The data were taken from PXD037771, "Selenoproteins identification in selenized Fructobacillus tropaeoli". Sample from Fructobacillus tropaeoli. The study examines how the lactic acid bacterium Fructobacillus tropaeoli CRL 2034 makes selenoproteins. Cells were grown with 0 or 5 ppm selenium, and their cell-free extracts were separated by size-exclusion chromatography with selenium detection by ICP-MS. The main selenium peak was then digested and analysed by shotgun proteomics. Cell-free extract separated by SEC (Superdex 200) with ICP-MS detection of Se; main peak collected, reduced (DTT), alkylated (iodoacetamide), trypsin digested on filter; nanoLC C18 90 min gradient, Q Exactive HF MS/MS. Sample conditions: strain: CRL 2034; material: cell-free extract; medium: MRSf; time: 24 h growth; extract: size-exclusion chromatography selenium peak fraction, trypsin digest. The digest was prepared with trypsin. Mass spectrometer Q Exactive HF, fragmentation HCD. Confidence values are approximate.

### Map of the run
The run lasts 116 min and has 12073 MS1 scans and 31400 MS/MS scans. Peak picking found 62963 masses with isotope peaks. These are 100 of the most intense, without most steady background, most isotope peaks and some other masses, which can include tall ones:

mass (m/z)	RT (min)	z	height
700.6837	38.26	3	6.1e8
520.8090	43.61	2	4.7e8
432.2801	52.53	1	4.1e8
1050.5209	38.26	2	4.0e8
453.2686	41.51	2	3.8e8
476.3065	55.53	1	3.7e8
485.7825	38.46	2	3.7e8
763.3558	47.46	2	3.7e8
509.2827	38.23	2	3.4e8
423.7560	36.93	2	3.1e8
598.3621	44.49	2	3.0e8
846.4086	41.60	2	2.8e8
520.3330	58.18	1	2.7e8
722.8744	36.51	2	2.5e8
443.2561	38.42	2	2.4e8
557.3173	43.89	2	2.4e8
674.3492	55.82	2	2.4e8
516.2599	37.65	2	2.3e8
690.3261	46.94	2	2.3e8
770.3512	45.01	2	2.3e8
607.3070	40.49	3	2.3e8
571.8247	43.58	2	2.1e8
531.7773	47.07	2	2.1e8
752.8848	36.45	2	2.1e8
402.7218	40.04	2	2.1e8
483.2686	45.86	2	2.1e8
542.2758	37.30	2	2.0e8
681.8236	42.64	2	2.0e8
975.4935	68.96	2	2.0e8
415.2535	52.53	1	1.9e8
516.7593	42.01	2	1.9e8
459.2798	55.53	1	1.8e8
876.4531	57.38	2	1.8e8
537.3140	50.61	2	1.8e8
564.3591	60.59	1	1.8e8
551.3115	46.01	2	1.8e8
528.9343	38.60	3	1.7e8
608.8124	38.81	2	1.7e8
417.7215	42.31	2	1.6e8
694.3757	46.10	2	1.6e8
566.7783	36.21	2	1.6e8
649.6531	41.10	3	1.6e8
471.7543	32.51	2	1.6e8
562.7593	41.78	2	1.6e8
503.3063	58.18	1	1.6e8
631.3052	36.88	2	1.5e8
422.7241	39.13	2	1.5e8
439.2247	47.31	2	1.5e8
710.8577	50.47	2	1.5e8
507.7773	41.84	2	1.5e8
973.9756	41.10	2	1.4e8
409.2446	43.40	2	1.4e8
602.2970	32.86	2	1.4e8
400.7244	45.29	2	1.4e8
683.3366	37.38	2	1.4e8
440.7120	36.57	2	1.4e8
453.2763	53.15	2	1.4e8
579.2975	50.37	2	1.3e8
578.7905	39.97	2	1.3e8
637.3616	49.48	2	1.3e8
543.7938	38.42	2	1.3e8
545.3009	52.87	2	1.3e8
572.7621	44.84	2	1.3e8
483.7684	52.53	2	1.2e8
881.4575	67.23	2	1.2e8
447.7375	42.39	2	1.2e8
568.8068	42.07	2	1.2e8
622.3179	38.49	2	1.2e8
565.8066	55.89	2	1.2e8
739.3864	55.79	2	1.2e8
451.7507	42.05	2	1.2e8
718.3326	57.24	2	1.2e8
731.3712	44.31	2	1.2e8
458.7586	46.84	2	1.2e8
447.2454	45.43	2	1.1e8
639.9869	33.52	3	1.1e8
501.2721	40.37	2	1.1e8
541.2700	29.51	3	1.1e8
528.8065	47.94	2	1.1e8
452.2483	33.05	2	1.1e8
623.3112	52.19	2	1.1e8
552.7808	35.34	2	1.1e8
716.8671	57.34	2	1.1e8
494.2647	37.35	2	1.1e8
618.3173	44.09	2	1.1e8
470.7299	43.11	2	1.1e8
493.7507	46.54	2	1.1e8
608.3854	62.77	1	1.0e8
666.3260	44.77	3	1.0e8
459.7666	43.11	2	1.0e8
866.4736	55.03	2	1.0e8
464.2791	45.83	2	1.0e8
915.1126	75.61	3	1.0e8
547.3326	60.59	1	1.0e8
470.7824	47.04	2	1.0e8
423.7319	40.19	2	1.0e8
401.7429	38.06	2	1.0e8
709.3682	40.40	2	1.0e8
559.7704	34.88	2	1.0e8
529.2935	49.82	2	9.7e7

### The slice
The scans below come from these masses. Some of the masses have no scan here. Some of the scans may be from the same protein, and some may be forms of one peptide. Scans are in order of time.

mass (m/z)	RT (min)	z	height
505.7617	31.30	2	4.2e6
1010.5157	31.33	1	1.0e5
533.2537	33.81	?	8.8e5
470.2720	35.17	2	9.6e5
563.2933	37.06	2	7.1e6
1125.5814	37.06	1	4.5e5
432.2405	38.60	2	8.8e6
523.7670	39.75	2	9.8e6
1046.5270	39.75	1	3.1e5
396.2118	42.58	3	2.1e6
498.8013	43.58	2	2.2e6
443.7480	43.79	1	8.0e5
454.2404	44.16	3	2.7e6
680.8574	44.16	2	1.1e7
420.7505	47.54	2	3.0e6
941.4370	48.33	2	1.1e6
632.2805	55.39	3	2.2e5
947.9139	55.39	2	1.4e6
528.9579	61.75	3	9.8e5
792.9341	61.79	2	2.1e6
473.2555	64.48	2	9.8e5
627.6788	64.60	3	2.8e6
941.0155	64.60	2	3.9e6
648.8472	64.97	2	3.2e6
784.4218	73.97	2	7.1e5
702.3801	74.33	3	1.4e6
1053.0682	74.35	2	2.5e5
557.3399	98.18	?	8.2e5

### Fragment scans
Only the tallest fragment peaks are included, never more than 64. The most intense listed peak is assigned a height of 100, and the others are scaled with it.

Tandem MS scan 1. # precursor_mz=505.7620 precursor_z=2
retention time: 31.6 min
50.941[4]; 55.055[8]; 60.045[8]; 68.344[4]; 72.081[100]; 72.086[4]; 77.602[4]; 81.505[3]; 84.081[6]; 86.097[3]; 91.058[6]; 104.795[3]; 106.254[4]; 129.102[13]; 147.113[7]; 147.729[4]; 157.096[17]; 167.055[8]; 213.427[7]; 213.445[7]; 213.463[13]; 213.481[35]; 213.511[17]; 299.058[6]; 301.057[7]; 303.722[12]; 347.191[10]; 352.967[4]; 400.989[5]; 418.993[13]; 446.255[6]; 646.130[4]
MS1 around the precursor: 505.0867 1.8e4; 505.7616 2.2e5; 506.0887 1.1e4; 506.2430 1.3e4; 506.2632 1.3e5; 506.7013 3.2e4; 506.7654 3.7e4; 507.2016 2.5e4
Best candidate: VGSGTYVAEK 0.90
Peaks accounted for:
m/z 147.113: y1
m/z 347.191: y3
m/z 446.255: y4
m/z 157.096: b2
m/z 129.102: a2
m/z 60.045: imm S
m/z 72.081: imm V
m/z 84.081: imm K-NH3

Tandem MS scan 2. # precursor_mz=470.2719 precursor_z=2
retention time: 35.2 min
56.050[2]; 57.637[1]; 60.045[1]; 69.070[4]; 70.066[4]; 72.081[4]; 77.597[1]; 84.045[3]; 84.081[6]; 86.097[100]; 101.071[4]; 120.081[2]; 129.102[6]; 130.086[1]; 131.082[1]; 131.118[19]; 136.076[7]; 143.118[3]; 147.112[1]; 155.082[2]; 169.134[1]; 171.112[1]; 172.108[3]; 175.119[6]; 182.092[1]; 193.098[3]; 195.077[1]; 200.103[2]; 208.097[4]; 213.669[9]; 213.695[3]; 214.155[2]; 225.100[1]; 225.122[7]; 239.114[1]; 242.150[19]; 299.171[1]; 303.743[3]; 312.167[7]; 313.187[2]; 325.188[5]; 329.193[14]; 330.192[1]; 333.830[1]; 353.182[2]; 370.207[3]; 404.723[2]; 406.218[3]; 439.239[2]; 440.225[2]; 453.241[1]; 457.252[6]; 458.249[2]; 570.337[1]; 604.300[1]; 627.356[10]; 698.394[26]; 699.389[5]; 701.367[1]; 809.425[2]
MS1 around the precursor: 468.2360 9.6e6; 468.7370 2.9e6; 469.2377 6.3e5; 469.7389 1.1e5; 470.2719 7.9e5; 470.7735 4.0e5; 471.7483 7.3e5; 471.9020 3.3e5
Best candidate: IQAGIQPGR 0.99
Peaks accounted for:
m/z 175.119: y1
m/z 329.193: y3
m/z 457.252: y4
m/z 570.337: y5
m/z 627.356: y6
m/z 698.394: y7
m/z 242.150: b2
m/z 313.187: b3
m/z 370.207: b4
m/z 312.167: y3-NH3
m/z 439.239: y4-H2O
m/z 440.225: y4-NH3
m/z 809.425: y8-NH3
m/z 225.122: b2-NH3
m/z 353.182: b4-NH3
m/z 214.155: a2
m/z 143.118: int GI-CO
m/z 155.082: int PG
m/z 171.112: int GI
m/z 172.108: int QA-CO
m/z 200.103: int QA
m/z 299.171: int GIQ
m/z 70.066: imm P
m/z 84.045: imm Q-NH3
m/z 86.097: imm L/I
m/z 101.071: imm Q

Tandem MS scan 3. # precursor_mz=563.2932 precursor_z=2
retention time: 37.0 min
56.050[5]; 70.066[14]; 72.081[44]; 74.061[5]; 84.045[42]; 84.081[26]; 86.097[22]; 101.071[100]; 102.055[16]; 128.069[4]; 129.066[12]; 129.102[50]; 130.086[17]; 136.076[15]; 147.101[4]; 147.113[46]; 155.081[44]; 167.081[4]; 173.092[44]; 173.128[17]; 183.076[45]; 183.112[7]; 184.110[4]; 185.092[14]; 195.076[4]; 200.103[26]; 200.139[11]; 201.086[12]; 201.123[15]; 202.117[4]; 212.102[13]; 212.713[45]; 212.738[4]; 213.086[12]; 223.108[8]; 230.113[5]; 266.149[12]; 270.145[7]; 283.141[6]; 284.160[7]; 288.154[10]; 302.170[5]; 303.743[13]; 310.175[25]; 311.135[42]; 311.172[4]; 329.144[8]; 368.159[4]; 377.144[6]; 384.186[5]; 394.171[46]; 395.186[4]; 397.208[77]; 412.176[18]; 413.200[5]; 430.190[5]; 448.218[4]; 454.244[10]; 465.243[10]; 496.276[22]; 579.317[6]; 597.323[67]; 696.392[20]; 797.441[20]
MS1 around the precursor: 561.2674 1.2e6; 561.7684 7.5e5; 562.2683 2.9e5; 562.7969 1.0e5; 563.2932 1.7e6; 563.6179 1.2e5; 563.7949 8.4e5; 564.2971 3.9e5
Best candidate: EAQTVTVSYK 0.99
Peaks accounted for:
m/z 147.113: y1
m/z 310.175: y2
m/z 397.208: y3
m/z 496.276: y4
m/z 597.323: y5
m/z 696.392: y6
m/z 797.441: y7
m/z 201.086: b2
m/z 329.144: b3
m/z 430.190: b4
m/z 129.102: y1-H2O
m/z 130.086: y1-NH3
m/z 579.317: y5-H2O
m/z 454.244: y8-H2O^2
m/z 183.076: b2-H2O
m/z 311.135: b3-H2O
m/z 102.055: a1
m/z 173.092: a2
m/z 173.128: int TV-CO
m/z 183.112: int TV-H2O
m/z 200.103: int AQ
m/z 201.123: int TV
m/z 202.117: int QT-CO
m/z 212.102: int QT-H2O
m/z 230.113: int QT
m/z 270.145: int TVS-H2O
m/z 284.160: int TVT-H2O
m/z 288.154: int TVS
m/z 302.170: int TVT
m/z 72.081: imm V
m/z 74.061: imm T
m/z 84.045: imm E-H2O
m/z 84.081: imm K-NH3
m/z 101.071: imm Q
m/z 136.076: imm Y

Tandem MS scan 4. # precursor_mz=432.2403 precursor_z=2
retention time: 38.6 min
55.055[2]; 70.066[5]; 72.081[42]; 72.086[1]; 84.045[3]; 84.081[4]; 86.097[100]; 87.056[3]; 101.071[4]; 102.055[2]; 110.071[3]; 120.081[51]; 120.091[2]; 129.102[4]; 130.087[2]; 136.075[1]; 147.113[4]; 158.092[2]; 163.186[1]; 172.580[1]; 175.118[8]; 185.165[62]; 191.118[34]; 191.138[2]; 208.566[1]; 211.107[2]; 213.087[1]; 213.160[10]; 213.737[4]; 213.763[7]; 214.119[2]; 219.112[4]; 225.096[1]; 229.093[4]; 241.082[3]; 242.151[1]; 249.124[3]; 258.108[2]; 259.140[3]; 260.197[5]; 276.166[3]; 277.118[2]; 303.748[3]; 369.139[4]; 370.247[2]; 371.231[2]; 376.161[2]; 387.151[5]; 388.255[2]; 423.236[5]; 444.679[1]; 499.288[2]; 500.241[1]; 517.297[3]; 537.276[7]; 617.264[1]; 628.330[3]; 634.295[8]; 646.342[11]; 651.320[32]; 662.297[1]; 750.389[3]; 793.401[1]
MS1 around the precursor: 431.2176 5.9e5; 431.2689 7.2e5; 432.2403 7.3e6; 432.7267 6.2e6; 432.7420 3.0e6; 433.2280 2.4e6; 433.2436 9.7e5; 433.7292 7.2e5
Best candidate: LVNNFTR 0.99
Peaks accounted for:
m/z 175.118: y1
m/z 276.166: y2
m/z 423.236: y3
m/z 537.276: y4
m/z 651.320: y5
m/z 750.389: y6
m/z 213.160: b2
m/z 158.092: y1-NH3
m/z 259.140: y2-NH3
m/z 634.295: y5-NH3
m/z 185.165: a2
m/z 214.119: int VN
m/z 229.093: int NN
m/z 249.124: int FT
m/z 376.161: int NNF
m/z 72.081: imm V
m/z 86.097: imm L/I
m/z 87.056: imm N
m/z 120.081: imm F

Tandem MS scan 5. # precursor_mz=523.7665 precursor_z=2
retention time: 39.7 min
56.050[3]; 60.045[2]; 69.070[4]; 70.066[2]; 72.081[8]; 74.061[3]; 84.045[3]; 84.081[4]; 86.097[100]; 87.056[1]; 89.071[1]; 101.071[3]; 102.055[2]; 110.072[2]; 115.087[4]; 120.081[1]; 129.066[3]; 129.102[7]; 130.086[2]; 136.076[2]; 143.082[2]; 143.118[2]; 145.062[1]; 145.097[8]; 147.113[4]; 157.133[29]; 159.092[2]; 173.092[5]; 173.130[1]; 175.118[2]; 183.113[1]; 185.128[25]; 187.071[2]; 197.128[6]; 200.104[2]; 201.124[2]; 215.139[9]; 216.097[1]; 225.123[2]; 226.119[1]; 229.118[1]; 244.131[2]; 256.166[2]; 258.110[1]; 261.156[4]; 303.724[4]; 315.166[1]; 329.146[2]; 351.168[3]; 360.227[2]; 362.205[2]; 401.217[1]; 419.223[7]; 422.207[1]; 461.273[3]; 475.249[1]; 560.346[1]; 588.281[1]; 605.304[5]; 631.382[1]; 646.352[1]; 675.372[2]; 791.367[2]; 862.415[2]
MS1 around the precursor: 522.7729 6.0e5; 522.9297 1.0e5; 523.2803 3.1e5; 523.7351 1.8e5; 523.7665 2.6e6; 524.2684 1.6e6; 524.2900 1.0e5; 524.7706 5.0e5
Best candidate: IAAGEWGTNK 0.99
Peaks accounted for:
m/z 147.113: y1
m/z 261.156: y2
m/z 362.205: y3
m/z 419.223: y4
m/z 605.304: y5
m/z 791.367: y7
m/z 862.415: y8
m/z 185.128: b2
m/z 256.166: b3
m/z 129.102: y1-H2O
m/z 130.086: y1-NH3
m/z 244.131: y2-NH3
m/z 401.217: y4-H2O
m/z 588.281: y5-NH3
m/z 157.133: a2
m/z 101.071: int AG-CO
m/z 115.087: int AA-CO
m/z 129.066: int AG
m/z 143.082: int AA
m/z 187.071: int GE
m/z 200.104: int AAG
m/z 216.097: int TN
m/z 258.110: int AGE
m/z 329.146: int AAGE
m/z 74.061: imm T
m/z 84.045: imm E-H2O
m/z 84.081: imm K-NH3
m/z 86.097: imm L/I
m/z 87.056: imm N
m/z 102.055: imm E
m/z 159.092: imm W

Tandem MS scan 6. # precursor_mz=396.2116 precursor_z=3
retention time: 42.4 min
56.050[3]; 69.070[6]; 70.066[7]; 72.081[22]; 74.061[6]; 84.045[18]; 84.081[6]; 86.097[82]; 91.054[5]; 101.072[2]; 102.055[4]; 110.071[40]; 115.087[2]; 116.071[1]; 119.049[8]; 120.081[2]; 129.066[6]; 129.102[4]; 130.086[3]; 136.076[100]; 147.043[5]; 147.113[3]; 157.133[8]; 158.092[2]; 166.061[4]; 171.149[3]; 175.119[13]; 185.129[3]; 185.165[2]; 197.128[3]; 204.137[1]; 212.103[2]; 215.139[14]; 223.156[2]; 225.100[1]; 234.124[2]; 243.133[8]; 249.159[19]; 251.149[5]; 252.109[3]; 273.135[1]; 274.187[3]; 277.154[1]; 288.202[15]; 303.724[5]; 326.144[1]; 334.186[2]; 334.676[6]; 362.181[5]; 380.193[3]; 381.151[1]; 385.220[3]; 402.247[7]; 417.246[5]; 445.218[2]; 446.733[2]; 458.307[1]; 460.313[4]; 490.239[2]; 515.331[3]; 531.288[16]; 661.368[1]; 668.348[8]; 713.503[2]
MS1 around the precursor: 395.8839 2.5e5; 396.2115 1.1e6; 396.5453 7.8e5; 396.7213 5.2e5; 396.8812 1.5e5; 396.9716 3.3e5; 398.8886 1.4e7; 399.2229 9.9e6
Best candidate: YIEIHNEIR 0.99
Peaks accounted for:
m/z 175.119: y1
m/z 288.202: y2
m/z 417.246: y3
m/z 531.288: y4
m/z 668.348: y5
m/z 334.676: y5^2
m/z 277.154: b2
m/z 158.092: y1-NH3
m/z 446.733: y7-H2O^2
m/z 249.159: a2
m/z 215.139: int IE-CO
m/z 223.156: int IH-CO
m/z 243.133: int IE
m/z 251.149: int IH
m/z 252.109: int HN
m/z 362.181: int EIH-H2O
m/z 380.193: int EIH
m/z 381.151: int HNE
m/z 84.045: imm E-H2O
m/z 86.097: imm L/I
m/z 102.055: imm E
m/z 110.071: imm H
m/z 136.076: imm Y

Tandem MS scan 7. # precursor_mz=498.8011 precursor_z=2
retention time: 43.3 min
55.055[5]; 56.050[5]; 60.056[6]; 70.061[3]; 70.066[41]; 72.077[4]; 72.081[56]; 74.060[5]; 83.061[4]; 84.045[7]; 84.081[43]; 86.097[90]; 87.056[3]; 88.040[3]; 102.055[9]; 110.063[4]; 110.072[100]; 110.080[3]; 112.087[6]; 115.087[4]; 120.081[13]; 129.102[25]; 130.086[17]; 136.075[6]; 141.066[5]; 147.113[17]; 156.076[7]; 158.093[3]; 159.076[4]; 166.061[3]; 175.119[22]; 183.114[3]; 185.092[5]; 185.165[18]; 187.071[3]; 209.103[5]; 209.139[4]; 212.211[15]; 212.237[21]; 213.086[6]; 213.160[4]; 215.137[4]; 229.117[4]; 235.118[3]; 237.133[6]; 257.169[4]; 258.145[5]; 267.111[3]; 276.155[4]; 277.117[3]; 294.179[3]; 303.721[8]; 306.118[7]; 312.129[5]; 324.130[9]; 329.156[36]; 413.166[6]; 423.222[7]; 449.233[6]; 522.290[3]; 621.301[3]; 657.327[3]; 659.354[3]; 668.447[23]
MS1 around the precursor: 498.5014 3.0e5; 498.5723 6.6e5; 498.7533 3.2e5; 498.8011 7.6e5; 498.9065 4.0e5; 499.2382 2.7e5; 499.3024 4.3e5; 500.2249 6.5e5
Best candidate: RGDPILAVR 0.80
Peaks accounted for:
m/z 175.119: y1
m/z 668.447: y6
m/z 329.156: b3
m/z 158.093: y1-NH3
m/z 312.129: b3-NH3
m/z 70.066: imm P
m/z 72.081: imm V
m/z 86.097: imm L/I
m/z 88.040: imm D
m/z 112.087: imm R-NH3
Further peaks fit a co-eluting peptide: ADHPDAEVHVFEK, 3+, precursor 498.57. Ions: y1 147.113, b2 187.071, y2 276.155, b3 324.130, y3 423.222, y4 522.290, y5 659.354

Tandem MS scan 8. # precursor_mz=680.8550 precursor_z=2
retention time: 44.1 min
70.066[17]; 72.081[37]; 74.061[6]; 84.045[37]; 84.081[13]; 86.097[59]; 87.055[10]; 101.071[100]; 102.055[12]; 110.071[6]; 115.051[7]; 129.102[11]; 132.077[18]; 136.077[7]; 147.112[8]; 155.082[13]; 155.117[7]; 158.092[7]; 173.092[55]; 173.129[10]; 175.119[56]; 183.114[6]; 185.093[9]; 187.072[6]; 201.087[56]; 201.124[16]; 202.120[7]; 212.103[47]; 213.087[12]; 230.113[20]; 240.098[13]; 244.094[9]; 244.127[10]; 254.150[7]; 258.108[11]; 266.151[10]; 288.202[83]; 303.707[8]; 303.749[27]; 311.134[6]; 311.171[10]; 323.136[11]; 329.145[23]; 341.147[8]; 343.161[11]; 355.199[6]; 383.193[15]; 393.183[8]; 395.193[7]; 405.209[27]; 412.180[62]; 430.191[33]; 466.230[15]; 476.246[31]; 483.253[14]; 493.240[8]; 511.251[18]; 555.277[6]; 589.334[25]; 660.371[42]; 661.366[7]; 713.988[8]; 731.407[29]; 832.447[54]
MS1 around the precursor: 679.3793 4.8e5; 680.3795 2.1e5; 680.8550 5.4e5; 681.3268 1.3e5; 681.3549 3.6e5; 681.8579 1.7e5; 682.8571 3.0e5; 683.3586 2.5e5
Best candidate: AEQTVTAALATER 0.99
Peaks accounted for:
m/z 175.119: y1
m/z 405.209: y3
m/z 476.246: y4
m/z 589.334: y5
m/z 660.371: y6
m/z 731.407: y7
m/z 832.447: y8
m/z 201.087: b2
m/z 329.145: b3
m/z 430.191: b4
m/z 158.092: y1-NH3
m/z 311.134: b3-H2O
m/z 412.180: b4-H2O
m/z 511.251: b5-H2O
m/z 173.092: a2
m/z 173.129: int TV-CO
m/z 183.114: int TV-H2O
m/z 201.124: int TV
m/z 202.120: int QT-CO
m/z 212.103: int QT-H2O
m/z 230.113: int QT
m/z 240.098: int EQ-H2O
m/z 244.127: int TAA
m/z 258.108: int EQ
m/z 72.081: imm V
m/z 74.061: imm T
m/z 84.045: imm E-H2O
m/z 86.097: imm L/I
m/z 101.071: imm Q
m/z 102.055: imm E

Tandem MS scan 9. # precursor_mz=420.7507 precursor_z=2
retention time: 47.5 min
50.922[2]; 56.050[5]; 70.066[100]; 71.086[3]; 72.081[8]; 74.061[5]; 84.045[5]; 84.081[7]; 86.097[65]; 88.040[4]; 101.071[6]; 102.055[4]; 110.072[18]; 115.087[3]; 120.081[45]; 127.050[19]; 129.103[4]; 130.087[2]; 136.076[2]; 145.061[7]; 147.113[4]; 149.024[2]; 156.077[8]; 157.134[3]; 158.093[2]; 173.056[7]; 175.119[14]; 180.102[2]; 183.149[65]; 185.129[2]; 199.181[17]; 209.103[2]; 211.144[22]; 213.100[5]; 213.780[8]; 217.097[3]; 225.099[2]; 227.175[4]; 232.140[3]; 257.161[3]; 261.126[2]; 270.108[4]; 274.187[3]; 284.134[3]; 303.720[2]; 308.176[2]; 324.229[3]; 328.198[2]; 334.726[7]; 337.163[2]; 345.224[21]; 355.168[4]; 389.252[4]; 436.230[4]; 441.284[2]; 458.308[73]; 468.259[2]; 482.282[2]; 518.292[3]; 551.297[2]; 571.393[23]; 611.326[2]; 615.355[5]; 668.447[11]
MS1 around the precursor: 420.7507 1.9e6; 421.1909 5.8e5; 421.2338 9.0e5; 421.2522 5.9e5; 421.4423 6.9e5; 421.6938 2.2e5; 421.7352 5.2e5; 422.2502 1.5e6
Best candidate: GDPILAVR 0.99
Peaks accounted for:
m/z 175.119: y1
m/z 274.187: y2
m/z 345.224: y3
m/z 458.308: y4
m/z 571.393: y5
m/z 668.447: y6
m/z 334.726: y6^2
m/z 173.056: b2
m/z 270.108: b3
m/z 158.093: y1-NH3
m/z 257.161: y2-NH3
m/z 328.198: y3-NH3
m/z 441.284: y4-NH3
m/z 145.061: a2
m/z 157.134: int LA-CO
m/z 183.149: int PI-CO
m/z 185.129: int LA
m/z 199.181: int IL-CO
m/z 211.144: int PI
m/z 227.175: int IL
m/z 324.229: int PIL
m/z 70.066: imm P
m/z 72.081: imm V
m/z 86.097: imm L/I
m/z 88.040: imm D

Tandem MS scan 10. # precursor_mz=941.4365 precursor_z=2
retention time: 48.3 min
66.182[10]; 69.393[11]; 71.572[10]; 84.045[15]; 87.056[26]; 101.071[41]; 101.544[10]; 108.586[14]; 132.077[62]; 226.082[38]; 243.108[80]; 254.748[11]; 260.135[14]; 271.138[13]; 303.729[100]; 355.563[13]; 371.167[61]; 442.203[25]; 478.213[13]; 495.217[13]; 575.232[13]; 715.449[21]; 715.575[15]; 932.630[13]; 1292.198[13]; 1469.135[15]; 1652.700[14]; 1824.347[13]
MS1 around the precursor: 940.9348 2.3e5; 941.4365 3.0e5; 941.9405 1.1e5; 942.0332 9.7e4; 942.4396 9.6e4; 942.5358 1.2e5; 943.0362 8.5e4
Best candidate: unknown

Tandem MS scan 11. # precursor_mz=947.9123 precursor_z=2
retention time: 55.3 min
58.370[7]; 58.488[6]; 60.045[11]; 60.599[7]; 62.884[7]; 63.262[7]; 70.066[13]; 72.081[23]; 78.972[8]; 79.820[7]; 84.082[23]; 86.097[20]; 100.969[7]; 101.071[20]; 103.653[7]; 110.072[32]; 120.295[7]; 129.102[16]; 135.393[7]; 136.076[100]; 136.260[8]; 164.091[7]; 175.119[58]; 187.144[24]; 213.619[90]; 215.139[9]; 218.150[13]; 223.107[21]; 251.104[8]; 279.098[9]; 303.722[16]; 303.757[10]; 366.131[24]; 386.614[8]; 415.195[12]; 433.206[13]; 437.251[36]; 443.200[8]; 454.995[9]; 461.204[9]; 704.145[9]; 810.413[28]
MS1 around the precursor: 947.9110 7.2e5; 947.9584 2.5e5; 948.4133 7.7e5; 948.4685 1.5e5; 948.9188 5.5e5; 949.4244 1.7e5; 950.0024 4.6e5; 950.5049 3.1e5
Best candidate: [Gln->pyro-Glu]-QVSYDQEDHPFEYVR 0.90
Peaks accounted for:
m/z 175.119: y1
m/z 437.251: y3
m/z 810.413: y6
m/z 461.204: b4
m/z 443.200: b4-H2O
m/z 433.206: a4
m/z 223.107: int SY-CO
m/z 251.104: int SY
m/z 279.098: int YD
m/z 366.131: int SYD
m/z 60.045: imm S
m/z 70.066: imm P
m/z 72.081: imm V
m/z 101.071: imm Q
m/z 110.072: imm H
m/z 136.076: imm Y

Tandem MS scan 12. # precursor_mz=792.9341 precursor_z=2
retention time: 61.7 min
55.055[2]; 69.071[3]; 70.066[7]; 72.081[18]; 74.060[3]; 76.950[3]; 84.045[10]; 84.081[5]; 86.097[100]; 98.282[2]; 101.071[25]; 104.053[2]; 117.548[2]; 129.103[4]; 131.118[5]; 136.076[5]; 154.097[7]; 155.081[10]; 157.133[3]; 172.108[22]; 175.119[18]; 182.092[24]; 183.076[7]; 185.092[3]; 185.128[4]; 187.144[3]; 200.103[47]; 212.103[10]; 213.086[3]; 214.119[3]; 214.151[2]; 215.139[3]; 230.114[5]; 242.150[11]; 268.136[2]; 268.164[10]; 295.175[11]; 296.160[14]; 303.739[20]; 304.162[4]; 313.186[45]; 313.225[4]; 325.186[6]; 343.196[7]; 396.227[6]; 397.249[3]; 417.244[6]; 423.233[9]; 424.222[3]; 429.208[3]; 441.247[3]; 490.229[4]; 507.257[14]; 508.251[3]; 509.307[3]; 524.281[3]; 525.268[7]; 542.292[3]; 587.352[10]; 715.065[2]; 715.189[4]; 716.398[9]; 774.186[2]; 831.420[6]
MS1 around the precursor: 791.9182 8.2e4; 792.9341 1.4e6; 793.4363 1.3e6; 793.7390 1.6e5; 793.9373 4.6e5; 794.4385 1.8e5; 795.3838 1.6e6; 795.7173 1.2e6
Best candidate: QAIQTLVDEGILER 0.99
Peaks accounted for:
m/z 175.119: y1
m/z 304.162: y2
m/z 417.244: y3
m/z 587.352: y5
m/z 716.398: y6
m/z 831.420: y7
m/z 200.103: b2
m/z 313.186: b3
m/z 441.247: b4
m/z 542.292: b5
m/z 182.092: b2-H2O
m/z 183.076: b2-NH3
m/z 295.175: b3-H2O
m/z 296.160: b3-NH3
m/z 423.233: b4-H2O
m/z 424.222: b4-NH3
m/z 524.281: b5-H2O
m/z 525.268: b5-NH3
m/z 101.071: a1
m/z 172.108: a2
m/z 157.133: int AI-CO
m/z 185.128: int AI
m/z 187.144: int TL-CO
m/z 212.103: int QT-H2O
m/z 215.139: int TL
m/z 230.114: int QT
m/z 242.150: int IQ
m/z 325.186: int IQT-H2O
m/z 343.196: int IQT
m/z 72.081: imm V
m/z 74.060: imm T
m/z 84.045: imm E-H2O
m/z 86.097: imm L/I

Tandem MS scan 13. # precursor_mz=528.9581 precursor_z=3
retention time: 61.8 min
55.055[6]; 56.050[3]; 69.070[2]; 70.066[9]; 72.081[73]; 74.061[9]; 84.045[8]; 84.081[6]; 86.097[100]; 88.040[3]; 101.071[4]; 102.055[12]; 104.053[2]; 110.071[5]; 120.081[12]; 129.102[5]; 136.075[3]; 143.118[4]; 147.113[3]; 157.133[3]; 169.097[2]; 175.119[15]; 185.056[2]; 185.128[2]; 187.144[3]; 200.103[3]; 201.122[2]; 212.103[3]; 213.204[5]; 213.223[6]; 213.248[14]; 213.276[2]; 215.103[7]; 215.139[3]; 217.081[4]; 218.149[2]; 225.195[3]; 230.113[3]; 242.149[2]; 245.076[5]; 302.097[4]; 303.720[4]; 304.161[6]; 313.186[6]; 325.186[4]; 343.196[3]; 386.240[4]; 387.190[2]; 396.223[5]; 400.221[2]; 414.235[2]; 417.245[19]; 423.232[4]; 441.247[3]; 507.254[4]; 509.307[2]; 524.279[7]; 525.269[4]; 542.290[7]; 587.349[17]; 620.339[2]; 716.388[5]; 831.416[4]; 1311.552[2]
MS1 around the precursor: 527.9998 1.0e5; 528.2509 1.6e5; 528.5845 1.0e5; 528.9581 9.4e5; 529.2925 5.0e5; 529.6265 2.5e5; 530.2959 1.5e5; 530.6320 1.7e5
The same neutral mass as scan 12, in a different charge state and at about the same time. Shared peaks include scan 12's b4, b5, y1, y2, y3, y5, y6 and y7.
Best candidate: QAIQTLVDEGILER 0.99
Peaks accounted for:
m/z 175.119: y1
m/z 304.161: y2
m/z 417.245: y3
m/z 587.349: y5
m/z 716.388: y6
m/z 831.416: y7
m/z 200.103: b2
m/z 313.186: b3
m/z 441.247: b4
m/z 542.290: b5
m/z 400.221: y3-NH3
m/z 423.232: b4-H2O
m/z 524.279: b5-H2O
m/z 525.269: b5-NH3
m/z 101.071: a1
m/z 157.133: int AI-CO
m/z 185.128: int AI
m/z 187.144: int TL-CO
m/z 212.103: int QT-H2O
m/z 215.103: int VD
m/z 215.139: int TL
m/z 217.081: int DE-CO
m/z 230.113: int QT
m/z 242.149: int IQ
m/z 245.076: int DE
m/z 302.097: int DEG
m/z 325.186: int IQT-H2O
m/z 343.196: int IQT
m/z 414.235: int AIQT
m/z 72.081: imm V
m/z 74.061: imm T
m/z 84.045: imm E-H2O
m/z 86.097: imm L/I
m/z 88.040: imm D
m/z 102.055: imm E

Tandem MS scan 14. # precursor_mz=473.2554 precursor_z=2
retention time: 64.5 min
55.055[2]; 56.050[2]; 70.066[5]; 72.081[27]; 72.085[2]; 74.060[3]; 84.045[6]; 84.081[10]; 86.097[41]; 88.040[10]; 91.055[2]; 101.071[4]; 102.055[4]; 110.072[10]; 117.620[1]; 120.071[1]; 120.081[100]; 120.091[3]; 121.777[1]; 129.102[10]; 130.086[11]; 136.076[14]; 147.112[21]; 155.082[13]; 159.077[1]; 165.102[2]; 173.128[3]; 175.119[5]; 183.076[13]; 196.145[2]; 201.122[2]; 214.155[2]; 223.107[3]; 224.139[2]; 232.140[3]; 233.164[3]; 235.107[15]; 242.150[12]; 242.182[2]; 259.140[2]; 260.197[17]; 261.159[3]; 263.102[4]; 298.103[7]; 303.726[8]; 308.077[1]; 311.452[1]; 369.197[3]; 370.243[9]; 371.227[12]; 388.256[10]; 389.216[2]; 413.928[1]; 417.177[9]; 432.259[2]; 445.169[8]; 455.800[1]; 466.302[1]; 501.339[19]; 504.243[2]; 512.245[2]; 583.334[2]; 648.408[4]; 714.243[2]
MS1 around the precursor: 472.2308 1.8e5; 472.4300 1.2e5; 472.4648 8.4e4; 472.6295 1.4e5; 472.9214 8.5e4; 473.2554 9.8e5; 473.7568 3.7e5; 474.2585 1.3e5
Best candidate: [Gln->pyro-Glu]-QADFLQIK 0.99
Peaks accounted for:
m/z 147.112: y1
m/z 260.197: y2
m/z 388.256: y3
m/z 501.339: y4
m/z 648.408: y5
m/z 183.076: b2
m/z 298.103: b3
m/z 445.169: b4
m/z 129.102: y1-H2O
m/z 130.086: y1-NH3
m/z 370.243: y3-H2O
m/z 371.227: y3-NH3
m/z 84.045: a1
m/z 155.082: a2
m/z 417.177: a4
m/z 214.155: int LQ-CO
m/z 233.164: int FL-CO
m/z 235.107: int DF-CO
m/z 242.150: int LQ
m/z 261.159: int FL
m/z 263.102: int DF
m/z 389.216: int FLQ
m/z 504.243: int DFLQ
m/z 84.081: imm K-NH3
m/z 86.097: imm L/I
m/z 88.040: imm D
m/z 101.071: imm Q
m/z 120.081: imm F

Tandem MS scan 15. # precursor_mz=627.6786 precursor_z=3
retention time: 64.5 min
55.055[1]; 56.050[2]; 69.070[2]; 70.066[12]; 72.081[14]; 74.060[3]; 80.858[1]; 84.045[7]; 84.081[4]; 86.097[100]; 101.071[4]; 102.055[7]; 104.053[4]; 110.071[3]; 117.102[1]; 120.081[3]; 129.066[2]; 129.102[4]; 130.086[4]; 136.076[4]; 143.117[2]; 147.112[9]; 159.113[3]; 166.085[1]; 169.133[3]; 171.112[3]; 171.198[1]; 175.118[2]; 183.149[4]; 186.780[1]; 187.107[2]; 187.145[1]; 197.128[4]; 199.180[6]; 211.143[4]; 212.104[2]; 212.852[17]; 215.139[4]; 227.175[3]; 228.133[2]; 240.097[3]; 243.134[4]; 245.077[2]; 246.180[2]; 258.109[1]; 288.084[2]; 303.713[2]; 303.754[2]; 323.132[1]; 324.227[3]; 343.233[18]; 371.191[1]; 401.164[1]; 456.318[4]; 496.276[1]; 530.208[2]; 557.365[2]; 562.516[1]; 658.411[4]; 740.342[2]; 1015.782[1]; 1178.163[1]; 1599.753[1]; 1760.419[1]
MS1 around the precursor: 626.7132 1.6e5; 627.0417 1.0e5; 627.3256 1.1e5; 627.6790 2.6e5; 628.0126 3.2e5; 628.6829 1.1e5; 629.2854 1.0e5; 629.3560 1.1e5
Best candidate: LGDDEPILLEQTTLPVK 0.99
Peaks accounted for:
m/z 147.112: y1
m/z 74.060: y1^2
m/z 246.180: y2
m/z 343.233: y3
m/z 456.318: y4
m/z 557.365: y5
m/z 658.411: y6
m/z 171.112: b2
m/z 401.164: b4
m/z 530.208: b5
m/z 740.342: b7
m/z 129.102: y1-H2O
m/z 130.086: y1-NH3
m/z 143.117: a2
m/z 169.133: int PV-CO
m/z 183.149: int PI-CO
m/z 187.145: int TL-CO
m/z 197.128: int PV
m/z 199.180: int IL-CO
m/z 211.143: int PI
m/z 215.139: int TL
m/z 227.175: int IL
m/z 240.097: int EQ-H2O
m/z 243.134: int LE
m/z 245.077: int DE
m/z 258.109: int EQ
m/z 288.084: int GDD
m/z 324.227: int PIL
m/z 371.191: int LEQ
m/z 70.066: imm P
m/z 72.081: imm V
m/z 84.045: imm E-H2O
m/z 84.081: imm K-NH3
m/z 86.097: imm L/I
m/z 101.071: imm Q
m/z 102.055: imm E

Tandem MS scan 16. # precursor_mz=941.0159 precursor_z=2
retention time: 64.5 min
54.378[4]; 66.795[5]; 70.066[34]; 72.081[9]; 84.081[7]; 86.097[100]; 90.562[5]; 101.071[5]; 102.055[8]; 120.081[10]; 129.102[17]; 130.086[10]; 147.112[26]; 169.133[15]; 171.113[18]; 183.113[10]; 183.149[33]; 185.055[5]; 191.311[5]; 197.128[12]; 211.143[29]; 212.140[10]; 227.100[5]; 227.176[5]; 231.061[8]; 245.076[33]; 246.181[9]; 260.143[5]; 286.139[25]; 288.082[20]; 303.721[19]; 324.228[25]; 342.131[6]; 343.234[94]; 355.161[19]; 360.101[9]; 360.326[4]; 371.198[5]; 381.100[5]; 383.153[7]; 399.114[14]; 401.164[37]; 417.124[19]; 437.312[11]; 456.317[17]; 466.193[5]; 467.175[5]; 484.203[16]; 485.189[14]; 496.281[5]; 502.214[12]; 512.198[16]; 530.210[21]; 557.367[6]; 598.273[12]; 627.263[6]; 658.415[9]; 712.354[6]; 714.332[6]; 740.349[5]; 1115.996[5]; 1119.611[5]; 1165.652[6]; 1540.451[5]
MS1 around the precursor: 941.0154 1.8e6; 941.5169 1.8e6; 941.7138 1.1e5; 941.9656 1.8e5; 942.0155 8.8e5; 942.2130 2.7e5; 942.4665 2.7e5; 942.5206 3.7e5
Same neutral mass as scan 15, at another charge and at about the same time. Recurring here: scan 15's b5, b7, y1, y2, y3, y4, y5 and y6.
Best candidate: LGDDEPILLEQTTLPVK 0.99
Peaks accounted for:
m/z 147.112: y1
m/z 246.181: y2
m/z 343.234: y3
m/z 456.317: y4
m/z 557.367: y5
m/z 658.415: y6
m/z 171.113: b2
m/z 286.139: b3
m/z 401.164: b4
m/z 530.210: b5
m/z 627.263: b6
m/z 740.349: b7
m/z 129.102: y1-H2O
m/z 130.086: y1-NH3
m/z 383.153: b4-H2O
m/z 512.198: b5-H2O
m/z 502.214: a5
m/z 712.354: a7
m/z 169.133: int PV-CO
m/z 183.149: int PI-CO
m/z 197.128: int PV
m/z 211.143: int PI
m/z 227.176: int IL
m/z 231.061: int DD
m/z 245.076: int DE
m/z 288.082: int GDD
m/z 324.228: int PIL
m/z 342.131: int DEP
m/z 360.101: int DDE
m/z 417.124: int GDDE
m/z 437.312: int PILL
m/z 70.066: imm P
m/z 72.081: imm V
m/z 84.081: imm K-NH3
m/z 86.097: imm L/I
m/z 101.071: imm Q
m/z 102.055: imm E

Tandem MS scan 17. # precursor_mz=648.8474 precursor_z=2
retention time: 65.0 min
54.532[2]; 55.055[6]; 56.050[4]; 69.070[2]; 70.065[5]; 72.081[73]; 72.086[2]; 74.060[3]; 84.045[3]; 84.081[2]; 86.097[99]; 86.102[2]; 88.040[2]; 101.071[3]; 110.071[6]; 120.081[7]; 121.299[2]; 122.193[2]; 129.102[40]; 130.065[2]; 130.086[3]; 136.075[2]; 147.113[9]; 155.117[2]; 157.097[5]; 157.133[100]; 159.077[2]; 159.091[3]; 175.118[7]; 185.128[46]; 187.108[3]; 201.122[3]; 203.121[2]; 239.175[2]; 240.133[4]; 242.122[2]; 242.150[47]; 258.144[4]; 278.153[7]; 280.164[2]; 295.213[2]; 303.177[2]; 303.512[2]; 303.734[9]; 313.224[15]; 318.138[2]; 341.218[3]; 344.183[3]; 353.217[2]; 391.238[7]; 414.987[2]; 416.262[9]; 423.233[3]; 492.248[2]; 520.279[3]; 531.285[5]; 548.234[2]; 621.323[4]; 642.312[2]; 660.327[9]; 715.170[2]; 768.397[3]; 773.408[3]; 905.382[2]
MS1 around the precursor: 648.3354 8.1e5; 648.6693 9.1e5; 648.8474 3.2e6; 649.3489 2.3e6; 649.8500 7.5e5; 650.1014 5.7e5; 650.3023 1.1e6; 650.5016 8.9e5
Best candidate: ALGVTSFTELMK 0.99
Peaks accounted for:
m/z 147.113: y1
m/z 278.153: y2
m/z 391.238: y3
m/z 520.279: y4
m/z 621.323: y5
m/z 768.397: y6
m/z 185.128: b2
m/z 242.150: b3
m/z 341.218: b4
m/z 129.102: y1-H2O
m/z 130.086: y1-NH3
m/z 157.133: a2
m/z 313.224: a4
m/z 157.097: int GV
m/z 201.122: int VT
m/z 240.133: int GVT-H2O
m/z 258.144: int GVT
m/z 344.183: int TEL
m/z 72.081: imm V
m/z 74.060: imm T
m/z 84.045: imm E-H2O
m/z 84.081: imm K-NH3
m/z 86.097: imm L/I
m/z 120.081: imm F

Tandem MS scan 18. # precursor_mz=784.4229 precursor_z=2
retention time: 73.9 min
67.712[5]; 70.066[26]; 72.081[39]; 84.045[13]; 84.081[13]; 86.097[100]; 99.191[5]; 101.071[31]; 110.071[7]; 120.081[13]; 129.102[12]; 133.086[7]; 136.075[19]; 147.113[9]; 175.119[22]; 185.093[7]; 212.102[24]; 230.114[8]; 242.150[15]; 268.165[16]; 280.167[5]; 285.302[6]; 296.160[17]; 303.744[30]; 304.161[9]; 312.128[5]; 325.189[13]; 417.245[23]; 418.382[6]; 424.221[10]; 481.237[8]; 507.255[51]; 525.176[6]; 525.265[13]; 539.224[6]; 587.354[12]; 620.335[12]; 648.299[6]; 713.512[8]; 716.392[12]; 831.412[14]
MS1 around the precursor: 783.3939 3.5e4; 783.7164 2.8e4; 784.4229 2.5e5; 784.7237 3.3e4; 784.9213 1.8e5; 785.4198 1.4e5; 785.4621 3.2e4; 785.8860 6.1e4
Against scan 13, this peptide measures about 17.02 Da lighter. The peaks in common include that scan's y1, y2, y3, y5, y6 and y7. Shifted by that mass: that scan's b3 to 296.160, b4 to 424.221, b5 to 525.265.
Best candidate: [Gln->pyro-Glu]-QAIQTLVDEGILER 0.99
Peaks accounted for:
m/z 175.119: y1
m/z 304.161: y2
m/z 417.245: y3
m/z 587.354: y5
m/z 716.392: y6
m/z 831.412: y7
m/z 296.160: b3
m/z 424.221: b4
m/z 525.265: b5
m/z 507.255: b5-H2O
m/z 620.335: b6-H2O
m/z 84.045: a1
m/z 268.165: a3
m/z 212.102: int QT-H2O
m/z 230.114: int QT
m/z 242.150: int IQ
m/z 72.081: imm V
m/z 86.097: imm L/I
m/z 101.071: imm Q

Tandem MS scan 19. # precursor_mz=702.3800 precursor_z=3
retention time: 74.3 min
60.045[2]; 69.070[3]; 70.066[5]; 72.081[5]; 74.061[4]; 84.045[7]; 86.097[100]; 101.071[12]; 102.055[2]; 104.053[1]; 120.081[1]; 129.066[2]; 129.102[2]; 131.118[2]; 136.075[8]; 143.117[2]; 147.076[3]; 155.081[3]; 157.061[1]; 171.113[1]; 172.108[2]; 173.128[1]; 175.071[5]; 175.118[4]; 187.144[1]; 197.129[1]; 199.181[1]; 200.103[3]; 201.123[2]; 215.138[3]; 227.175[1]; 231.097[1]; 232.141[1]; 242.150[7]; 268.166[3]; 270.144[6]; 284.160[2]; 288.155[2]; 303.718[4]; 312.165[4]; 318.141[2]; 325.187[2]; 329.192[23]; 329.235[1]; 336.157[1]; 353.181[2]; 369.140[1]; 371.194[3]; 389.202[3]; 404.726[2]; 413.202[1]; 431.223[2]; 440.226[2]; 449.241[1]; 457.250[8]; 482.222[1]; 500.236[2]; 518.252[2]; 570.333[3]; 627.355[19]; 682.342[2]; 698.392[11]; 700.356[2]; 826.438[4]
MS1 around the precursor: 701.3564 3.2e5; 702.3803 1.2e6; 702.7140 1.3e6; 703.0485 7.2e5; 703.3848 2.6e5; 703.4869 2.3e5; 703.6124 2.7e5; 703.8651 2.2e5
Compared with scan 2, the neutral mass is about 1165.59 Da heavier. The peaks in common include that scan's y1, y3, y4, y5, y6 and y7.
Best candidate: SSLTESLYATLIQAGIQPGR 0.99
Peaks accounted for:
m/z 175.118: y1
m/z 232.141: y2
m/z 329.192: y3
m/z 457.250: y4
m/z 570.333: y5
m/z 627.355: y6
m/z 698.392: y7
m/z 175.071: b2
m/z 288.155: b3
m/z 389.202: b4
m/z 312.165: y3-NH3
m/z 440.226: y4-NH3
m/z 157.061: b2-H2O
m/z 270.144: b3-H2O
m/z 371.194: b4-H2O
m/z 500.236: b5-H2O
m/z 700.356: b7-H2O
m/z 60.045: a1
m/z 147.076: a2
m/z 129.066: int AG
m/z 143.117: int GI-CO
m/z 155.081: int PG
m/z 171.113: int GI
m/z 172.108: int QA-CO
m/z 173.128: int SL-CO
m/z 187.144: int LT-CO
m/z 197.129: int LT-H2O
m/z 199.181: int LI-CO
m/z 200.103: int QA
m/z 201.123: int SL
m/z 215.138: int LT
m/z 227.175: int LI
m/z 231.097: int TE
m/z 242.150: int IQ
m/z 318.141: int YAT-H2O
m/z 336.157: int YAT
m/z 449.241: int LYAT
m/z 70.066: imm P
m/z 74.061: imm T
m/z 84.045: imm E-H2O
m/z 86.097: imm L/I
m/z 101.071: imm Q
m/z 102.055: imm E
m/z 136.075: imm Y

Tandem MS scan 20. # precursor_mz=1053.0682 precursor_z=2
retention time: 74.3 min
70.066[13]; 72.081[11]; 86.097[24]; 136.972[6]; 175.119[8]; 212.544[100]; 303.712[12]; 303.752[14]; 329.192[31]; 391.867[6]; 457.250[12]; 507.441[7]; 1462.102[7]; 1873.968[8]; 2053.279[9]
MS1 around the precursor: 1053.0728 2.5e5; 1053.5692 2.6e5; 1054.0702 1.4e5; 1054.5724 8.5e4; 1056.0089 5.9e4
The same neutral mass as scan 19, in a different charge state and at about the same time. The peaks in common include scan 19's y1, y3 and y4.
Best candidate: SSLTESLYATLIQAGIQPGR 0.60
Peaks accounted for:
m/z 175.119: y1
m/z 329.192: y3
m/z 457.250: y4
m/z 1873.968: b18
m/z 70.066: imm P
m/z 86.097: imm L/I

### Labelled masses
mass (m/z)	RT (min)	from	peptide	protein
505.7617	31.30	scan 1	VGSGTYVAEK	GntR family (MngR) (A0A3F3H4G2)
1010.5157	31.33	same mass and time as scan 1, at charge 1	VGSGTYVAEK	GntR family (MngR) (A0A3F3H4G2)
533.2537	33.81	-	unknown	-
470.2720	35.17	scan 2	IQAGIQPGR	GntR family (MngR) (A0A3F3H4G2)
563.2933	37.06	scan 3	EAQTVTVSYK	GntR family (MngR) (A0A3F3H4G2)
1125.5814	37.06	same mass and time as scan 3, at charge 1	EAQTVTVSYK	GntR family (MngR) (A0A3F3H4G2)
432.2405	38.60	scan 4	LVNNFTR	GntR family (MngR) (A0A3F3H4G2)
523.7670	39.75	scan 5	IAAGEWGTNK	GntR family (MngR) (A0A3F3H4G2)
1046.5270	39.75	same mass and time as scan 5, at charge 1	IAAGEWGTNK	GntR family (MngR) (A0A3F3H4G2)
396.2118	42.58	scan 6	YIEIHNEIR	GntR family (MngR) (A0A3F3H4G2)
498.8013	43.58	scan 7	RGDPILAVR (uncertain)	GntR family (MngR) (A0A3F3H4G2), if the peptide is right
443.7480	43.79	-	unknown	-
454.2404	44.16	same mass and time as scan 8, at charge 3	AEQTVTAALATER	GntR family (MngR) (A0A3F3H4G2)
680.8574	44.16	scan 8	AEQTVTAALATER	GntR family (MngR) (A0A3F3H4G2)
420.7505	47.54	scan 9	GDPILAVR	GntR family (MngR) (A0A3F3H4G2)
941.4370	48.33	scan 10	unknown	-
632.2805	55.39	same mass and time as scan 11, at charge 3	[Gln->pyro-Glu]-QVSYDQEDHPFEYVR	GntR family (MngR) (A0A3F3H4G2)
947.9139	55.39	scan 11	[Gln->pyro-Glu]-QVSYDQEDHPFEYVR	GntR family (MngR) (A0A3F3H4G2)
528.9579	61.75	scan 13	QAIQTLVDEGILER	GntR family (MngR) (A0A3F3H4G2)
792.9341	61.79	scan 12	QAIQTLVDEGILER	GntR family (MngR) (A0A3F3H4G2)
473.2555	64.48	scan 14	[Gln->pyro-Glu]-QADFLQIK	GntR family (MngR) (A0A3F3H4G2)
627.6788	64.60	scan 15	LGDDEPILLEQTTLPVK	GntR family (MngR) (A0A3F3H4G2)
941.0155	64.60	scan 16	LGDDEPILLEQTTLPVK	GntR family (MngR) (A0A3F3H4G2)
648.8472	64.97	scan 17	ALGVTSFTELMK	GntR family (MngR) (A0A3F3H4G2)
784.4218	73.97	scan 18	[Gln->pyro-Glu]-QAIQTLVDEGILER	GntR family (MngR) (A0A3F3H4G2)
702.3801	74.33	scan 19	SSLTESLYATLIQAGIQPGR	GntR family (MngR) (A0A3F3H4G2)
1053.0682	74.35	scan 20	SSLTESLYATLIQAGIQPGR (uncertain)	GntR family (MngR) (A0A3F3H4G2), if the peptide is right
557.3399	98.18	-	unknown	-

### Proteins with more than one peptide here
- Scans 1, 2, 3, 4, 5, 6, 8, 9, 11, 12, 13, 14, 15, 16, 17, 18 and 19: 14 peptides of GntR family (MngR) (FTRO_0060680, A0A3F3H4G2). These scans cover residues 6-14, 17-26, 47-60, 62-71, 77-88, 93-102, 130-194 and 196-218 of its 232 residues. Scans 7 and 20 may belong here too.